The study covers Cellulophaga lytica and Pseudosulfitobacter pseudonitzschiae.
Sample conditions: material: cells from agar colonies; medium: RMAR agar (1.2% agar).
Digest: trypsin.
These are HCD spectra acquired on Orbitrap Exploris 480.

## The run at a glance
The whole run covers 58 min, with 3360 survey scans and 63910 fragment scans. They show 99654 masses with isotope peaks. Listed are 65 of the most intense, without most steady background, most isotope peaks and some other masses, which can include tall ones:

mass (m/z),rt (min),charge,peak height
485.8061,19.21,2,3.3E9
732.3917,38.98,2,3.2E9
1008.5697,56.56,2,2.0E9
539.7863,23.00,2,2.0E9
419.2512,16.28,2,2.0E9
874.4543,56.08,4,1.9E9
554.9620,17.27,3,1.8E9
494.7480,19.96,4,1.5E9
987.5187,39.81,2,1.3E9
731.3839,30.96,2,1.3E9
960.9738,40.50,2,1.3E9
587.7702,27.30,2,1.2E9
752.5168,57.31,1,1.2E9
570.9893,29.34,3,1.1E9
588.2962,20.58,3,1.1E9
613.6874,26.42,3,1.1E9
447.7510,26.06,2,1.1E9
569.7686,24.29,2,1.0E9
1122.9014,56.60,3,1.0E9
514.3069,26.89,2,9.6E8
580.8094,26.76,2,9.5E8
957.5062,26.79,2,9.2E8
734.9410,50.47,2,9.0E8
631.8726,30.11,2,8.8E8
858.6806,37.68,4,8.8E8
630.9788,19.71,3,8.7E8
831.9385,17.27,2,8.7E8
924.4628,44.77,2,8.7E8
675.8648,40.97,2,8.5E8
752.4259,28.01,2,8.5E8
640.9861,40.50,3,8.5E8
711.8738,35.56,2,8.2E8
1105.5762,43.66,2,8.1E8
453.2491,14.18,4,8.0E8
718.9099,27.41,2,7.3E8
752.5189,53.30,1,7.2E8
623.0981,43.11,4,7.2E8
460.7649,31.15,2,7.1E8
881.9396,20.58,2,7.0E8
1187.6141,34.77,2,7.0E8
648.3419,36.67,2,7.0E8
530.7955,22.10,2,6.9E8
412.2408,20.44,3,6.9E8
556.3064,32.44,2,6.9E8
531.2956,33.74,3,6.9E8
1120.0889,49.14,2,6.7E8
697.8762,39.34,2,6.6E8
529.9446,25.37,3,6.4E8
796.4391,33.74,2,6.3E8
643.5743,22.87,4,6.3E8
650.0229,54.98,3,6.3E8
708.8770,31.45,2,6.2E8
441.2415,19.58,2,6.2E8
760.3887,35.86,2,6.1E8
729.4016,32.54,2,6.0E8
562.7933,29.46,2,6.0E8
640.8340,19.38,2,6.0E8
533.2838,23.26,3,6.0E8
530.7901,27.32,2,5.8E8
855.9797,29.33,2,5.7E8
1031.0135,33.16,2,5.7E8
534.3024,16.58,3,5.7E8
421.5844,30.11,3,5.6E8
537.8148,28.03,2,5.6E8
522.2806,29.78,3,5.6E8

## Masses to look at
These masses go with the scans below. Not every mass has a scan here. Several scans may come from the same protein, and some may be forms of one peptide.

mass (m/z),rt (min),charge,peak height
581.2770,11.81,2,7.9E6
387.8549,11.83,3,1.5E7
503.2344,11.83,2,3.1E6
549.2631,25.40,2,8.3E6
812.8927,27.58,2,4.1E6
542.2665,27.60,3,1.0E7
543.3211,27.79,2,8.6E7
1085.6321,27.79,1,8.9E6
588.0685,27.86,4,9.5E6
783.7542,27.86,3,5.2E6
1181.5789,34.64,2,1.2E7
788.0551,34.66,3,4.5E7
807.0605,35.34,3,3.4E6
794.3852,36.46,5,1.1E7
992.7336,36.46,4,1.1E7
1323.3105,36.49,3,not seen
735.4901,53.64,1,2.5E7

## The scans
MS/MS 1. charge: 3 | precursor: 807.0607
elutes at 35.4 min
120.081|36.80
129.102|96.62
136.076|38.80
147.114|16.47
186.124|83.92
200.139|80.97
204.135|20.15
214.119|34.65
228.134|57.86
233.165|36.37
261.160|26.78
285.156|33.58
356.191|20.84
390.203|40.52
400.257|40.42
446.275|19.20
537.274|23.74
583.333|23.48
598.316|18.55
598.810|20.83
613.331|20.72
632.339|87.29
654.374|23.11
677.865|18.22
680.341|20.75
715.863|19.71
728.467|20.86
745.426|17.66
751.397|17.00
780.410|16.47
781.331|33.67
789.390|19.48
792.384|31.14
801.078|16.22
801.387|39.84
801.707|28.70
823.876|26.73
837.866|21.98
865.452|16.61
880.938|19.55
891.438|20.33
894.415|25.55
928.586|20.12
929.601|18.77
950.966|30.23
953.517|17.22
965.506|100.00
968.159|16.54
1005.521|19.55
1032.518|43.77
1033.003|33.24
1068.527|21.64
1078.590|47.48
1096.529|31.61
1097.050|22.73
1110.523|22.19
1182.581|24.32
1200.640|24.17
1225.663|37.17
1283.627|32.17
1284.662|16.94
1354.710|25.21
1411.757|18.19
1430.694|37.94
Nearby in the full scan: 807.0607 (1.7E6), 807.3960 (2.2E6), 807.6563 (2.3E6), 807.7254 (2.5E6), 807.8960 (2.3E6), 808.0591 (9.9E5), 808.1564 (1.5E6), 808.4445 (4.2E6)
Ion assignments: imm. F 120.081, imm. Y 136.076, a_2 200.139, b_2 228.134, b_3 285.156, b_4 356.191, y_4 446.275, y_5 583.333, y_6 654.374, y_13++ 715.863, parent-NH3+++ 801.387, y_19++ 950.966, y_9 953.517, y_10 1068.527, y_22++ 1096.529, y_11 1182.581, y_12 1283.627, y_13 1430.694
Top hit: NLGAYGDGGAIFTNDDALAHTLRG (confidence 99%)
Protein: DegT/DnrJ/EryC1/StrS aminotransferase (Celly_1620, F0RAA0)

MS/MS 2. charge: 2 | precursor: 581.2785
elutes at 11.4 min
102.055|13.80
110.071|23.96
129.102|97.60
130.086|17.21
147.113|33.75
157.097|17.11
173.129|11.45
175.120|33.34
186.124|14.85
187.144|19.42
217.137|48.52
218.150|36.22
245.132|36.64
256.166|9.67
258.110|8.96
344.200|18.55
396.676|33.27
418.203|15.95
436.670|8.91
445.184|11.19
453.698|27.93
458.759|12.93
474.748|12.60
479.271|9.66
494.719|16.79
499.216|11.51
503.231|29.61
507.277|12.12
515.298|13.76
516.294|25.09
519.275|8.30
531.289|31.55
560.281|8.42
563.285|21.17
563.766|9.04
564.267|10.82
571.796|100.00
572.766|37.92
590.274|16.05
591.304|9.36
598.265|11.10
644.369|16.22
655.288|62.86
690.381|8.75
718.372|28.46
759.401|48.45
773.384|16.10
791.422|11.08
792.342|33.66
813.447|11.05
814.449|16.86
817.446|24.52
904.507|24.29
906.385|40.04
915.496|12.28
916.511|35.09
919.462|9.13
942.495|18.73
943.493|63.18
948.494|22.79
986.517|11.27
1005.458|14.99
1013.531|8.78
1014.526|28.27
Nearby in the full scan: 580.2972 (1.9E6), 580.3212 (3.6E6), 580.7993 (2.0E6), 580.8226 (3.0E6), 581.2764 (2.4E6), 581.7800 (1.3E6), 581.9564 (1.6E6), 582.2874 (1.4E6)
Ion assignments: imm. E 102.055, imm. H 110.071, a_2 129.102, b_2 157.097, y_1 175.120, b_5-H2O++ 245.132, b_3 256.166, y_6++ 396.676, y_7-NH3++ 445.184, y_7++ 453.698, y_8-NH3++ 494.719, y_8++ 503.231, parent-NH3++ 572.766, y_4 598.265, y_5 655.288, y_6 792.342, y_7 906.385, y_8 1005.458
Top hit: GVVNHGMYER (confidence 99%)
Protein: DegT/DnrJ/EryC1/StrS aminotransferase (Celly_1620, F0RAA0)
Probable second peptide in the scan: ERIIETAEAK/2 at m/z 580.32, with y_1 147.113, y_2 218.150, y_5 519.275, b_7 813.447, b_8 942.495, b_9 1013.531

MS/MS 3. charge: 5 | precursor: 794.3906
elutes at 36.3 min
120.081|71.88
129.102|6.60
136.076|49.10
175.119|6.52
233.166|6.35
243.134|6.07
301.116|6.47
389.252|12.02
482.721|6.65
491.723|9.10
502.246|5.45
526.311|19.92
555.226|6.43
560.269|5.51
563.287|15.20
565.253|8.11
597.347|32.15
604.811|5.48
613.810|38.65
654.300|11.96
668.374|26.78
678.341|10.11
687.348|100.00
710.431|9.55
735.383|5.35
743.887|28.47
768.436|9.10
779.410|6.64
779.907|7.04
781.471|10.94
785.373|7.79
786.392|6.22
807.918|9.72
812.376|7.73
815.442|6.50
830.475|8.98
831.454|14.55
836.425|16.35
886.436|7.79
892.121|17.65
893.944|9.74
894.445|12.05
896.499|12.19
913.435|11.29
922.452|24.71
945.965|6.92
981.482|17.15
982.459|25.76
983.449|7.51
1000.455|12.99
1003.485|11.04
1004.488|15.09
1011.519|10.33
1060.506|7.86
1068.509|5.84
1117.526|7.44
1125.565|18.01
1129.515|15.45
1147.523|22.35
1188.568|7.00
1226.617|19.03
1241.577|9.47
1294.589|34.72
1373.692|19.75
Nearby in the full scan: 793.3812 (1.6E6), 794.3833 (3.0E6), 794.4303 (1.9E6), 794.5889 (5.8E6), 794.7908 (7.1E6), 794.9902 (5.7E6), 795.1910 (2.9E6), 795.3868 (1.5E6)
Ion assignments: imm. F 120.081, imm. Y 136.076, y_1 175.119, int DGGA 301.116, y_3 389.252, b_11-H2O++ 491.723, y_4 526.311, y_10++ 563.287, b_12-H2O++ 565.253, y_5 597.347, y_11-H2O++ 604.811, y_11++ 613.810, b_7 654.300, y_12-H2O++ 678.341, y_12++ 687.348, y_6 710.431, y_13-NH3++ 735.383, y_13++ 743.887, y_14++ 779.410, y_14++ 13C 779.907, y_7 781.471, b_24+++ 785.373, y_15++ 807.918, b_9 812.376, y_16++ 836.425, y_26+++ 892.121, y_17++ 893.944, y_17++ 13C 894.445, y_8 896.499, y_18++ 922.452, b_19++ 945.965, b_20++ 981.482, b_11 1000.455, y_9 1011.519, y_10 1125.565, b_12-H2O 1129.515, b_12 1147.523, y_11 1226.617, b_26++ 1241.577, b_13 1294.589, y_12 1373.692
Top hit: AGTMGHVSATSFFPSKNLGAYGDGGAIFTNDDALAHTLR (confidence 99%)
Protein: DegT/DnrJ/EryC1/StrS aminotransferase (Celly_1620, F0RAA0)

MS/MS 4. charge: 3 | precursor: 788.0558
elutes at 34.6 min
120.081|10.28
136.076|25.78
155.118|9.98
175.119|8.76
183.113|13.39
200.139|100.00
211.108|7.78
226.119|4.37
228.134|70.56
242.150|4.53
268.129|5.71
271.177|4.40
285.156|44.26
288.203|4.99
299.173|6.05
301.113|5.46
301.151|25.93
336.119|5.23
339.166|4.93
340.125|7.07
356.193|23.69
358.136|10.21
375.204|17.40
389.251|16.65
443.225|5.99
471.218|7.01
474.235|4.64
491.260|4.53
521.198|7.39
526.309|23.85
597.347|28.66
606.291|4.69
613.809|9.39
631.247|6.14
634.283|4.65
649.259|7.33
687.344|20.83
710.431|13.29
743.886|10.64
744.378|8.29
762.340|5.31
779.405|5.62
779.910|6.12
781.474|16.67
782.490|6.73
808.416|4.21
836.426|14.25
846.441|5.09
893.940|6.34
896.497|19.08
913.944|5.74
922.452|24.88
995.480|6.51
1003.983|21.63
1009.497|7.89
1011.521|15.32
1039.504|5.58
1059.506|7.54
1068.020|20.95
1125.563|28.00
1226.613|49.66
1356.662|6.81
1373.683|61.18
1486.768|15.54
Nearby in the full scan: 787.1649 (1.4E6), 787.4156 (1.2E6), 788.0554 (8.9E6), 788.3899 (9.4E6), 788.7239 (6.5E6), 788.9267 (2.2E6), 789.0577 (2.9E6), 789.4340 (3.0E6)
Compared with scan 1, the neutral mass is about 57.01 Da lighter. Recurring here: that scan's b_2, b_3 and b_4. Moved by the same mass: scan 1's y_4 to 389.251 (y_3 here), y_5 to 526.309 (y_4 here), y_6 to 597.347 (y_5 here), y_9 to 896.497 (y_8 here), y_10 to 1011.521 (y_9 here).
Ion assignments: imm. F 120.081, imm. Y 136.076, y_1 175.119, a_2 200.139, b_2-NH3 211.108, b_2 228.134, int LGA 242.150, b_3-NH3 268.129, y_2-NH3 271.177, b_3 285.156, y_2 288.203, int GGAI 299.173, int DGGA 301.113, int YGD 336.119, b_4-NH3 339.166, b_4 356.193, y_3 389.251, y_4 526.309, y_5 597.347, y_11++ 613.809, y_12++ 687.344, y_6 710.431, y_13++ 743.886, y_14++ 779.405, y_14++ 13C 779.910, y_7 781.474, y_16++ 836.426, y_17++ 893.940, y_8 896.497, y_18-NH3++ 913.944, y_18++ 922.452, y_19++ 1003.983, y_9 1011.521, y_20++ 1039.504, y_21-NH3++ 1059.506, y_21++ 1068.020, y_10 1125.563, y_11 1226.613, y_12-NH3 1356.662, y_12 1373.683, y_13 1486.768
Top hit: NLGAYGDGGAIFTNDDALAHTLR (confidence 99%)
Protein: DegT/DnrJ/EryC1/StrS aminotransferase (Celly_1620, F0RAA0)

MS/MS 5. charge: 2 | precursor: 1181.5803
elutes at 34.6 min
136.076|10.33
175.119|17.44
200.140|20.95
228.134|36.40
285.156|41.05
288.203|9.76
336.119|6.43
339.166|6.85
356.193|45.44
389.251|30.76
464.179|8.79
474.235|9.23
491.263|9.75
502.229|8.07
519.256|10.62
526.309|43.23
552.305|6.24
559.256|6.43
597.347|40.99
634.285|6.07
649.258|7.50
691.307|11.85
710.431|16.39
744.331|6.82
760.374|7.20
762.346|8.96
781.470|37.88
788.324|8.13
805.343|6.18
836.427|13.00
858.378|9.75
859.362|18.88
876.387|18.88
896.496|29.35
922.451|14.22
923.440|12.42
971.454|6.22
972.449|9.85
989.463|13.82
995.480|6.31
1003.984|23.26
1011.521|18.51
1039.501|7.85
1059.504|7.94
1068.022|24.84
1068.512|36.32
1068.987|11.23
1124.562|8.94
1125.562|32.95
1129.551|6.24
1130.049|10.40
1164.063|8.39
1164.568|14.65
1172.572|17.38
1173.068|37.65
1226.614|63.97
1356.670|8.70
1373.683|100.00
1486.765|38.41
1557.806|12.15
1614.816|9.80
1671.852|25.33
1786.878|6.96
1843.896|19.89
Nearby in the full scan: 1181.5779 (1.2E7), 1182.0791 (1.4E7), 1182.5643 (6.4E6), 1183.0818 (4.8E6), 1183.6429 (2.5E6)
The same neutral mass as scan 4, at another charge and at about the same time. Recurring here: that scan's y_11, y_12, y_13, y_16++, y_18++, y_19++, y_20++ and y_21++.
Ion assignments: imm. Y 136.076, y_1 175.119, a_2 200.140, b_2 228.134, b_3 285.156, y_2 288.203, int YGD 336.119, b_4-NH3 339.166, b_4 356.193, y_3 389.251, a_5 491.263, b_5-NH3 502.229, b_5 519.256, y_4 526.309, b_6-NH3 559.256, y_5 597.347, b_7 691.307, y_6 710.431, y_7 781.470, b_9-NH3 788.324, b_9 805.343, y_16++ 836.427, b_10-H2O 858.378, b_10-NH3 859.362, b_10 876.387, y_8 896.496, y_18++ 922.451, b_11-H2O 971.454, b_11-NH3 972.449, b_11 989.463, y_19++ 1003.984, y_9 1011.521, y_20++ 1039.501, y_21-NH3++ 1059.504, y_21++ 1068.022, y_22++ 1124.562, y_10 1125.562, parent-H2O++ 1172.572, parent-NH3++ 1173.068, y_11 1226.614, y_12 1373.683, y_13 1486.765, y_14 1557.806, y_15 1614.816, y_16 1671.852, y_17 1786.878, y_18 1843.896
Top hit: NLGAYGDGGAIFTNDDALAHTLR (confidence 99%)
Protein: DegT/DnrJ/EryC1/StrS aminotransferase (Celly_1620, F0RAA0)

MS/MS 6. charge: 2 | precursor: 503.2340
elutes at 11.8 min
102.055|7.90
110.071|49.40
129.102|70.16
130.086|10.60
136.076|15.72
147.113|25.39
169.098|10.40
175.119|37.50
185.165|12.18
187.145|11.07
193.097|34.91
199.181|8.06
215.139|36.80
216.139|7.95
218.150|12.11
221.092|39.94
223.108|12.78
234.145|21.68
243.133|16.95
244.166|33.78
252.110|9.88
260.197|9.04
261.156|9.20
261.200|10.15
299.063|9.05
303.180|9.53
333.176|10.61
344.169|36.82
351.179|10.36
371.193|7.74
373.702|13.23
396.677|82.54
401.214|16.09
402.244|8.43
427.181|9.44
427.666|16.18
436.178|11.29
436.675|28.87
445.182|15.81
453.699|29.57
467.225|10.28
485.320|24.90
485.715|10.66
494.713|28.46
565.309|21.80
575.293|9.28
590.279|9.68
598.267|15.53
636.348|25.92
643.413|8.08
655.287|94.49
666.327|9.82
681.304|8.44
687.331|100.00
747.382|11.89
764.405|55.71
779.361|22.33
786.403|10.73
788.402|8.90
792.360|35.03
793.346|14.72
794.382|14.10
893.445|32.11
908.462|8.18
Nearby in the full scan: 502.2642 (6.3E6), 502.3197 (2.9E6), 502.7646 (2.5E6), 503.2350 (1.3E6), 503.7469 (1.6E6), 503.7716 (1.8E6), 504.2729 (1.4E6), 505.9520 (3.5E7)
Compared with scan 2, this peptide measures about 156.09 Da lighter. The two peak together, so the shorter may have broken off the longer in the ion source. Shared peaks include scan 2's y_1, y_4, y_5, y_6++ and y_7++.
Ion assignments: imm. E 102.055, imm. H 110.071, imm. Y 136.076, y_1 175.119, b_3 351.179, y_6++ 396.677, y_7-NH3++ 445.182, y_7++ 453.699, y_3 467.225, y_4 598.267, y_5 655.287
Top hit: VNHGMYER (confidence 99%)
Protein: DegT/DnrJ/EryC1/StrS aminotransferase (Celly_1620, F0RAA0)

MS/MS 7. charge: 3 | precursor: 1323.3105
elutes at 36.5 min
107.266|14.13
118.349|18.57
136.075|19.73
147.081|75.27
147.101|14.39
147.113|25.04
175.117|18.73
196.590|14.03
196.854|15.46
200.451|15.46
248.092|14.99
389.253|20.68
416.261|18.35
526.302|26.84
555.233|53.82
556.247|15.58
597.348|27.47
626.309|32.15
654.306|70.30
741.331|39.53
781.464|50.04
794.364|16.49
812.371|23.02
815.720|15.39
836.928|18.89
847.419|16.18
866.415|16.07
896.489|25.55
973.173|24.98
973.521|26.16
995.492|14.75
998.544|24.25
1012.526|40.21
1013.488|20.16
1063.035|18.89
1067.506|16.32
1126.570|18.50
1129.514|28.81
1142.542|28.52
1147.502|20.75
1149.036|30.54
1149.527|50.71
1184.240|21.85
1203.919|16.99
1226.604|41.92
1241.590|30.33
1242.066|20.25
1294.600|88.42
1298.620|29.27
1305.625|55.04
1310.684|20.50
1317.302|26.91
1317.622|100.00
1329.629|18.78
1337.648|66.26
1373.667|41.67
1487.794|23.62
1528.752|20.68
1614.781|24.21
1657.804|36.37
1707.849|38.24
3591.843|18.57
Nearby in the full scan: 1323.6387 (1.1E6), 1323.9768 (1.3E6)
The same neutral mass as scan 3, in a different charge state and at about the same time. The peaks in common include that scan's y_1, y_3, y_4, y_5, y_7, y_8, y_11 and y_12.
Ion assignments: imm. Y 136.075, y_1 175.117, y_3 389.253, y_4 526.302, b_6 555.233, y_5 597.348, a_7 626.309, b_7 654.306, b_8 741.331, y_7 781.464, b_9-H2O 794.364, b_9 812.371, y_8 896.489, b_12-H2O 1129.514, b_12 1147.502, b_23++ 1149.036, y_11 1226.604, b_26++ 1241.590, b_13 1294.600, parent-H2O+++ 1317.302, parent-NH3+++ 1317.622, y_26++ 1337.648, y_12 1373.667, y_32++ 1657.804
Top hit: AGTMGHVSATSFFPSKNLGAYGDGGAIFTNDDALAHTLR (confidence 90%)
Protein: DegT/DnrJ/EryC1/StrS aminotransferase (Celly_1620, F0RAA0)

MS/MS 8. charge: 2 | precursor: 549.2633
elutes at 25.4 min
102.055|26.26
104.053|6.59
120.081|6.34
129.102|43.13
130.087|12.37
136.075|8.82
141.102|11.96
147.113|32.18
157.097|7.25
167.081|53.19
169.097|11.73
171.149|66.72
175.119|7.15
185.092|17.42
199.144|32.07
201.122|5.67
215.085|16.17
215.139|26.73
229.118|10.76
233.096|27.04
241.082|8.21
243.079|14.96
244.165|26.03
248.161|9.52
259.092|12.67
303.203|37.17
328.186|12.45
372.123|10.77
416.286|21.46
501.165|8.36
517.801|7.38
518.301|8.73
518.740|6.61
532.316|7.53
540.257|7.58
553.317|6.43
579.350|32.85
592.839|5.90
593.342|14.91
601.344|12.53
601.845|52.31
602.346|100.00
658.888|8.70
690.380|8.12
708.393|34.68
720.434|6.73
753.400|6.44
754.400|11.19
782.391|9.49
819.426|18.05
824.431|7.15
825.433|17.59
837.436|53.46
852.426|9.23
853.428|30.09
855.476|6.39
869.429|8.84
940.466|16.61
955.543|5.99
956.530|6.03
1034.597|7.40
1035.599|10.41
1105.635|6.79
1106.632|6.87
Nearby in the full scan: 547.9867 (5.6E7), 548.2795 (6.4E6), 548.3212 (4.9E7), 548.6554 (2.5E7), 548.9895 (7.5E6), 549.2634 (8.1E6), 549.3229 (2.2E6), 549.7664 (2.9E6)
Ion assignments: a_1 102.055, imm. M 104.053, y_1-H2O 129.102, y_1-NH3 130.087, imm. Y 136.075, y_1 147.113, a_2 233.096, b_2-H2O 243.079, y_3 303.203, b_3-H2O 372.123, y_4 416.286, b_4-H2O 501.165, parent-H2O++ 540.257, y_5 579.350, y_6-H2O 690.380, y_6 708.393, y_7-H2O 819.426, y_7 837.436
Top hit: EMEEYLGVK (confidence 99%)
Protein: DegT/DnrJ/EryC1/StrS aminotransferase (Celly_1620, F0RAA0)

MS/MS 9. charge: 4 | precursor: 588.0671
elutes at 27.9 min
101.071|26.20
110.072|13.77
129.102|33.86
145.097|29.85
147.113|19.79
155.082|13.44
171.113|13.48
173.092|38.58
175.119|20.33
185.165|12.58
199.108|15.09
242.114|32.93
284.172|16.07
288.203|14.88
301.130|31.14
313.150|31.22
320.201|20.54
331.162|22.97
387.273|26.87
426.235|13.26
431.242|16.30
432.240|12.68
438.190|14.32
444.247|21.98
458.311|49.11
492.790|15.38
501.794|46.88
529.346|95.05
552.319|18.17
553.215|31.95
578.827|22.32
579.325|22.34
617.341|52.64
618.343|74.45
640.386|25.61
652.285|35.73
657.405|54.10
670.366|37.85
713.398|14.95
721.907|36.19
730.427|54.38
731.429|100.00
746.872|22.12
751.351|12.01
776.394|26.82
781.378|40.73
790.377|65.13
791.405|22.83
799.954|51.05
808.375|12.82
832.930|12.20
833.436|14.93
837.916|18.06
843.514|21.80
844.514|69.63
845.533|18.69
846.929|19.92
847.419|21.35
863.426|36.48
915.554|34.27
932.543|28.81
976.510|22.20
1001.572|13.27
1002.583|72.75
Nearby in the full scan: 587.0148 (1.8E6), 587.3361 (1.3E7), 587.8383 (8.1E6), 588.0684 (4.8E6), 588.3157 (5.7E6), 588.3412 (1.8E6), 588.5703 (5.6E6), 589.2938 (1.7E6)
Ion assignments: imm. Q 101.071, imm. H 110.072, y_1 175.119, y_2 288.203, b_2 301.130, y_3 387.273, b_3 438.190, y_4 458.311, y_5 529.346, b_4 553.215, b_5 652.285, y_6 657.405, y_13-NH3++ 713.398, y_13++ 721.907, b_13++ 746.872, b_6 751.351, b_14-H2O++ 781.378, y_15++ 799.954, b_7 808.375, b_15-H2O++ 837.916, b_15++ 846.929
Top hit: YHHDVVGVNSRLDSIQAAVLR (confidence 99%)
Protein: DegT/DnrJ/EryC1/StrS aminotransferase (Celly_1620, F0RAA0)
Probable second peptide in the scan: ATSALISVFHK/2 at m/z 587.34, with y_1 147.113, b_2 173.092, y_2 284.172, b_4 331.162, y_3 431.242, b_5 444.247, y_5 617.341, y_6 730.427, y_7 843.514

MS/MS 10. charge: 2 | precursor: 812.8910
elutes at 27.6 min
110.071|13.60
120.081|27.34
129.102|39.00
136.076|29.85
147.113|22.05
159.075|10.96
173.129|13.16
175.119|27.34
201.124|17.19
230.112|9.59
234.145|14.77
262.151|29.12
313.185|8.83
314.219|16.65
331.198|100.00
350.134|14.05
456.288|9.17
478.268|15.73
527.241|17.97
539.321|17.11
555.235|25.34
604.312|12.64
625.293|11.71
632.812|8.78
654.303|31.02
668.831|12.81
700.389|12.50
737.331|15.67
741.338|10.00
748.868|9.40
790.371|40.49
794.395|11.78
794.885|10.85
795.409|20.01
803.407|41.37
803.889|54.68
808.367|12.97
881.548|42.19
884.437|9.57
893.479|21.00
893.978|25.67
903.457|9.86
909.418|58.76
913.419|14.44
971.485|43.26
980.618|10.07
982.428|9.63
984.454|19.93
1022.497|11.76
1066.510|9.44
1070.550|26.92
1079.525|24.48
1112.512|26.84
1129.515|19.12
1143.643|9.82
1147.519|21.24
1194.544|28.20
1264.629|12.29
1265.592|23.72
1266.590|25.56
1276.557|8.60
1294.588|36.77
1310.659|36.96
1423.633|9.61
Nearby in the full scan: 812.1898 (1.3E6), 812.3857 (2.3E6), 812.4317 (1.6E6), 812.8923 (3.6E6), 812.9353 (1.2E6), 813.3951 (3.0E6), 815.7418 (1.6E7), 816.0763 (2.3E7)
Compared with scan 7, the neutral mass is about 2343.14 Da lighter. The peaks in common include that scan's b_6, b_7, b_8, b_12 and b_13.
Ion assignments: imm. H 110.071, imm. F 120.081, y_1-H2O 129.102, y_1 147.113, int GT 159.075, b_3 230.112, y_2 234.145, y_3-H2O 313.185, y_3 331.198, y_4 478.268, a_6 527.241, b_6 555.235, y_11++ 604.312, y_12++ 632.812, b_7 654.303, b_8 741.338, y_14++ 748.868, y_7-H2O 795.409, parent-H2O++ 803.889, b_10 913.419, y_9 971.485, b_11-H2O 982.428, y_10 1070.550, b_12-H2O 1129.515, b_12 1147.519, y_12 1264.629, a_13 1266.590, b_13 1294.588
Top hit: AGTMGHVSATSFFPSK (confidence 90%)
Protein: DegT/DnrJ/EryC1/StrS aminotransferase (Celly_1620, F0RAA0)

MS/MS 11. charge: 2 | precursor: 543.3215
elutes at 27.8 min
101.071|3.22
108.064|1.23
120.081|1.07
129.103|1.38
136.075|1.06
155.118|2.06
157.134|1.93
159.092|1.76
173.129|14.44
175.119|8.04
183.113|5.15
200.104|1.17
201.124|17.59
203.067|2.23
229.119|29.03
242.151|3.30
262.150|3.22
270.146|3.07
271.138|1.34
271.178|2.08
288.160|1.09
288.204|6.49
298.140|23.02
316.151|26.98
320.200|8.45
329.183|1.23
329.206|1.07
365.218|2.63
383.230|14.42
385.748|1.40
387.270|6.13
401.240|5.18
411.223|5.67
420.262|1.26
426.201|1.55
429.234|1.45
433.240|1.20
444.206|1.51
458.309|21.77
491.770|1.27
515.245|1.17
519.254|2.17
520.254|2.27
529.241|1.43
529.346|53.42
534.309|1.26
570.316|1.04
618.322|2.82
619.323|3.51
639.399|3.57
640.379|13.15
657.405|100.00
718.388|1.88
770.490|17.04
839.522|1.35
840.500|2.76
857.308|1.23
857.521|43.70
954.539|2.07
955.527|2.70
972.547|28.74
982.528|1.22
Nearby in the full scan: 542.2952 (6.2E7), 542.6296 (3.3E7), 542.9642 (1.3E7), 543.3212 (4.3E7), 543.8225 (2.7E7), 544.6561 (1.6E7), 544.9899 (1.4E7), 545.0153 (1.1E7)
Relative to scan 9, this peptide measures about 1263.61 Da lighter. Recurring here: scan 9's y_1, y_2, y_3, y_4, y_5 and y_6.
Ion assignments: imm. Q 101.071, y_1 175.119, int QA 200.104, a_2 201.124, int DS 203.067, b_2 229.119, int IQ 242.151, int QAA 271.138, y_2-NH3 271.178, y_2 288.204, b_3-H2O 298.140, b_3 316.151, int SIQ 329.183, y_6++ 329.206, y_7++ 385.748, y_3 387.270, a_4 401.240, b_4-H2O 411.223, y_8-H2O++ 420.262, b_4 429.234, int DSIQ 444.206, y_4 458.309, y_5 529.346, parent-H2O++ 534.309, y_6-NH3 640.379, y_6 657.405, y_7 770.490, y_8-NH3 840.500, y_8 857.521, y_9-H2O 954.539, y_9-NH3 955.527, y_9 972.547
Top hit: LDSIQAAVLR (confidence 99%)
Protein: DegT/DnrJ/EryC1/StrS aminotransferase (Celly_1620, F0RAA0)

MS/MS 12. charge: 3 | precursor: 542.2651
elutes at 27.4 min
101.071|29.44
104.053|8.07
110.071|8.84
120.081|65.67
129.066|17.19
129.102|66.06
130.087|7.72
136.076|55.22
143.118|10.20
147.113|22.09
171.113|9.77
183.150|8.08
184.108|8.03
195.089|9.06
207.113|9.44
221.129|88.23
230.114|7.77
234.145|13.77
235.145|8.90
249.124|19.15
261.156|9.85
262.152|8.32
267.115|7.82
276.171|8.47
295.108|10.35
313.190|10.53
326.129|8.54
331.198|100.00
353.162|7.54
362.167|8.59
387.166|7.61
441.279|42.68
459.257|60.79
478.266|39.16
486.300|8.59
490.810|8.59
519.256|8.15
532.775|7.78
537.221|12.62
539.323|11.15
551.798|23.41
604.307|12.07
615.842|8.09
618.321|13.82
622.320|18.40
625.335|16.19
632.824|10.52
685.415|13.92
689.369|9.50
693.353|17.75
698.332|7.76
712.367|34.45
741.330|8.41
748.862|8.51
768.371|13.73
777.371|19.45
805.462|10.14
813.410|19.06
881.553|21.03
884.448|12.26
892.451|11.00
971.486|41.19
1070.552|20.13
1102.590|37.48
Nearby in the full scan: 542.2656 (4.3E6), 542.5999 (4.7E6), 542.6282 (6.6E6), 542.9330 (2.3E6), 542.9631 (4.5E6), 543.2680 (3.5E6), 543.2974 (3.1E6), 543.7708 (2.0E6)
The same neutral mass as scan 10, in a different charge state and at about the same time. Shared peaks include that scan's y_2, y_3, y_4, y_9, y_10, y_11++, y_12++ and y_14++.
Ion assignments: a_2 101.071, imm. M 104.053, imm. H 110.071, imm. F 120.081, b_2 129.066, y_1-H2O 129.102, y_1-NH3 130.087, y_1 147.113, int GH 195.089, b_3 230.114, y_2 234.145, y_3-H2O 313.190, int MGH 326.129, y_3 331.198, b_8-H2O++ 362.167, y_4 478.266, b_6-H2O 537.221, y_11++ 604.307, y_5 625.335, y_12++ 632.824, y_13++ 698.332, y_6 712.367, b_8 741.330, y_14++ 748.862, y_15-H2O++ 768.371, y_15++ 777.371, y_7 813.410, y_8 884.448, y_9 971.486, y_10 1070.552
Top hit: AGTMGHVSATSFFPSK (confidence 99%)
Protein: DegT/DnrJ/EryC1/StrS aminotransferase (Celly_1620, F0RAA0)
Probable second peptide in the scan: TFFKPLAQAYPTNK/3 at m/z 542.63, with b_2 249.124, y_2 261.156, y_4 459.257, y_5 622.320, y_6 693.353, b_7 805.462, y_8 892.451, y_10 1102.590

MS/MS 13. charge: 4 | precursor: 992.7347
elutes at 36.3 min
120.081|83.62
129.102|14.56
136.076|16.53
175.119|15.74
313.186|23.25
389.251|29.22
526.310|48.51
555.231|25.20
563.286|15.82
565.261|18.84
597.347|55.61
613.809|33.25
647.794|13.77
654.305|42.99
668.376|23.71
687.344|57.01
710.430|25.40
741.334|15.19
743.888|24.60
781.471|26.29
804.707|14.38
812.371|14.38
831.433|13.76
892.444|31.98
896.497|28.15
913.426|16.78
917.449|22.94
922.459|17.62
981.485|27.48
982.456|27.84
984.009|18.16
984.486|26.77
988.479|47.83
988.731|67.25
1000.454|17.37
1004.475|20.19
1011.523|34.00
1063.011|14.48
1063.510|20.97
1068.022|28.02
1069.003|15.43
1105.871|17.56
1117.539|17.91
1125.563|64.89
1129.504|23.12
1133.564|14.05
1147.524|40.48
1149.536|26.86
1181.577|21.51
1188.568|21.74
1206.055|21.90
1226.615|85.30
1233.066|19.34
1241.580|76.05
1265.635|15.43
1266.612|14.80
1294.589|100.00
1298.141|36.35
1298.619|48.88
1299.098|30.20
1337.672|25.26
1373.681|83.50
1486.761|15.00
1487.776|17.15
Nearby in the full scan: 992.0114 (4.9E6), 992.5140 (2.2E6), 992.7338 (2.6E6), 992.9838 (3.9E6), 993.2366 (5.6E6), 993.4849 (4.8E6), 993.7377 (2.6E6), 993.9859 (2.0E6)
Same neutral mass as scan 7, at another charge and at about the same time. Shared peaks include that scan's y_3, y_4, y_5, y_7, y_8, y_11, y_12 and y_26++.
Ion assignments: imm. F 120.081, imm. Y 136.076, y_1 175.119, int PSK 313.186, y_3 389.251, y_4 526.310, b_6 555.231, y_10++ 563.286, b_12-H2O++ 565.261, y_5 597.347, y_11++ 613.809, b_13++ 647.794, b_7 654.305, y_12++ 687.344, y_6 710.430, b_8 741.334, y_13++ 743.888, y_7 781.471, b_9 812.371, y_8 896.497, b_10 913.426, b_18++ 917.449, y_18++ 922.459, b_20++ 981.485, parent-NH3++++ 988.479, parent-NH3++++ 13C 988.731, b_11 1000.454, y_9 1011.523, b_21++ 1063.011, b_21++ 13C 1063.510, y_21++ 1068.022, y_10 1125.563, b_12-H2O 1129.504, b_12 1147.524, y_23++ 1181.577, b_25++ 1206.055, y_11 1226.615, b_26-NH3++ 1233.066, b_26++ 1241.580, b_13 1294.589, y_26++ 1337.672, y_12 1373.681, y_13 1486.761, y_13 13C 1487.776
Top hit: AGTMGHVSATSFFPSKNLGAYGDGGAIFTNDDALAHTLR (confidence 99%)
Protein: DegT/DnrJ/EryC1/StrS aminotransferase (Celly_1620, F0RAA0)

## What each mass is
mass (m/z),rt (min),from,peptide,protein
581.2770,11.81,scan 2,GVVNHGMYER,DegT/DnrJ/EryC1/StrS aminotransferase (F0RAA0)
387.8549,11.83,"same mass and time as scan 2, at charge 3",GVVNHGMYER,DegT/DnrJ/EryC1/StrS aminotransferase (F0RAA0)
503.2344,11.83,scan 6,VNHGMYER,DegT/DnrJ/EryC1/StrS aminotransferase (F0RAA0)
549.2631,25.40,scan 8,EMEEYLGVK,DegT/DnrJ/EryC1/StrS aminotransferase (F0RAA0)
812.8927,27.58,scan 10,AGTMGHVSATSFFPSK,DegT/DnrJ/EryC1/StrS aminotransferase (F0RAA0)
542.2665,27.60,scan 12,AGTMGHVSATSFFPSK,DegT/DnrJ/EryC1/StrS aminotransferase (F0RAA0)
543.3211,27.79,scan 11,LDSIQAAVLR,DegT/DnrJ/EryC1/StrS aminotransferase (F0RAA0)
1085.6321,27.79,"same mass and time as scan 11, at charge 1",LDSIQAAVLR,DegT/DnrJ/EryC1/StrS aminotransferase (F0RAA0)
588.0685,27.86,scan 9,YHHDVVGVNSRLDSIQAAVLR,DegT/DnrJ/EryC1/StrS aminotransferase (F0RAA0)
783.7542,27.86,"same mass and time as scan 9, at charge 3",YHHDVVGVNSRLDSIQAAVLR,DegT/DnrJ/EryC1/StrS aminotransferase (F0RAA0)
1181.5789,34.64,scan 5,NLGAYGDGGAIFTNDDALAHTLR,DegT/DnrJ/EryC1/StrS aminotransferase (F0RAA0)
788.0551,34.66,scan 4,NLGAYGDGGAIFTNDDALAHTLR,DegT/DnrJ/EryC1/StrS aminotransferase (F0RAA0)
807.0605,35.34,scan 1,NLGAYGDGGAIFTNDDALAHTLRG,DegT/DnrJ/EryC1/StrS aminotransferase (F0RAA0)
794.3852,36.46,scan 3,AGTMGHVSATSFFPSKNLGAYGDGGAIFTNDDALAHTLR,DegT/DnrJ/EryC1/StrS aminotransferase (F0RAA0)
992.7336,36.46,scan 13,AGTMGHVSATSFFPSKNLGAYGDGGAIFTNDDALAHTLR,DegT/DnrJ/EryC1/StrS aminotransferase (F0RAA0)
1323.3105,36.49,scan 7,AGTMGHVSATSFFPSKNLGAYGDGGAIFTNDDALAHTLR,DegT/DnrJ/EryC1/StrS aminotransferase (F0RAA0)
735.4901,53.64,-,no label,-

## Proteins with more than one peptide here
- Scans 1, 2, 3, 4, 5, 6, 7, 8, 9, 10, 11, 12 and 13: 9 peptides of DegT/DnrJ/EryC1/StrS aminotransferase (Celly_1620, F0RAA0). These scans cover residues 40-48 and 172-241 of its 379 residues.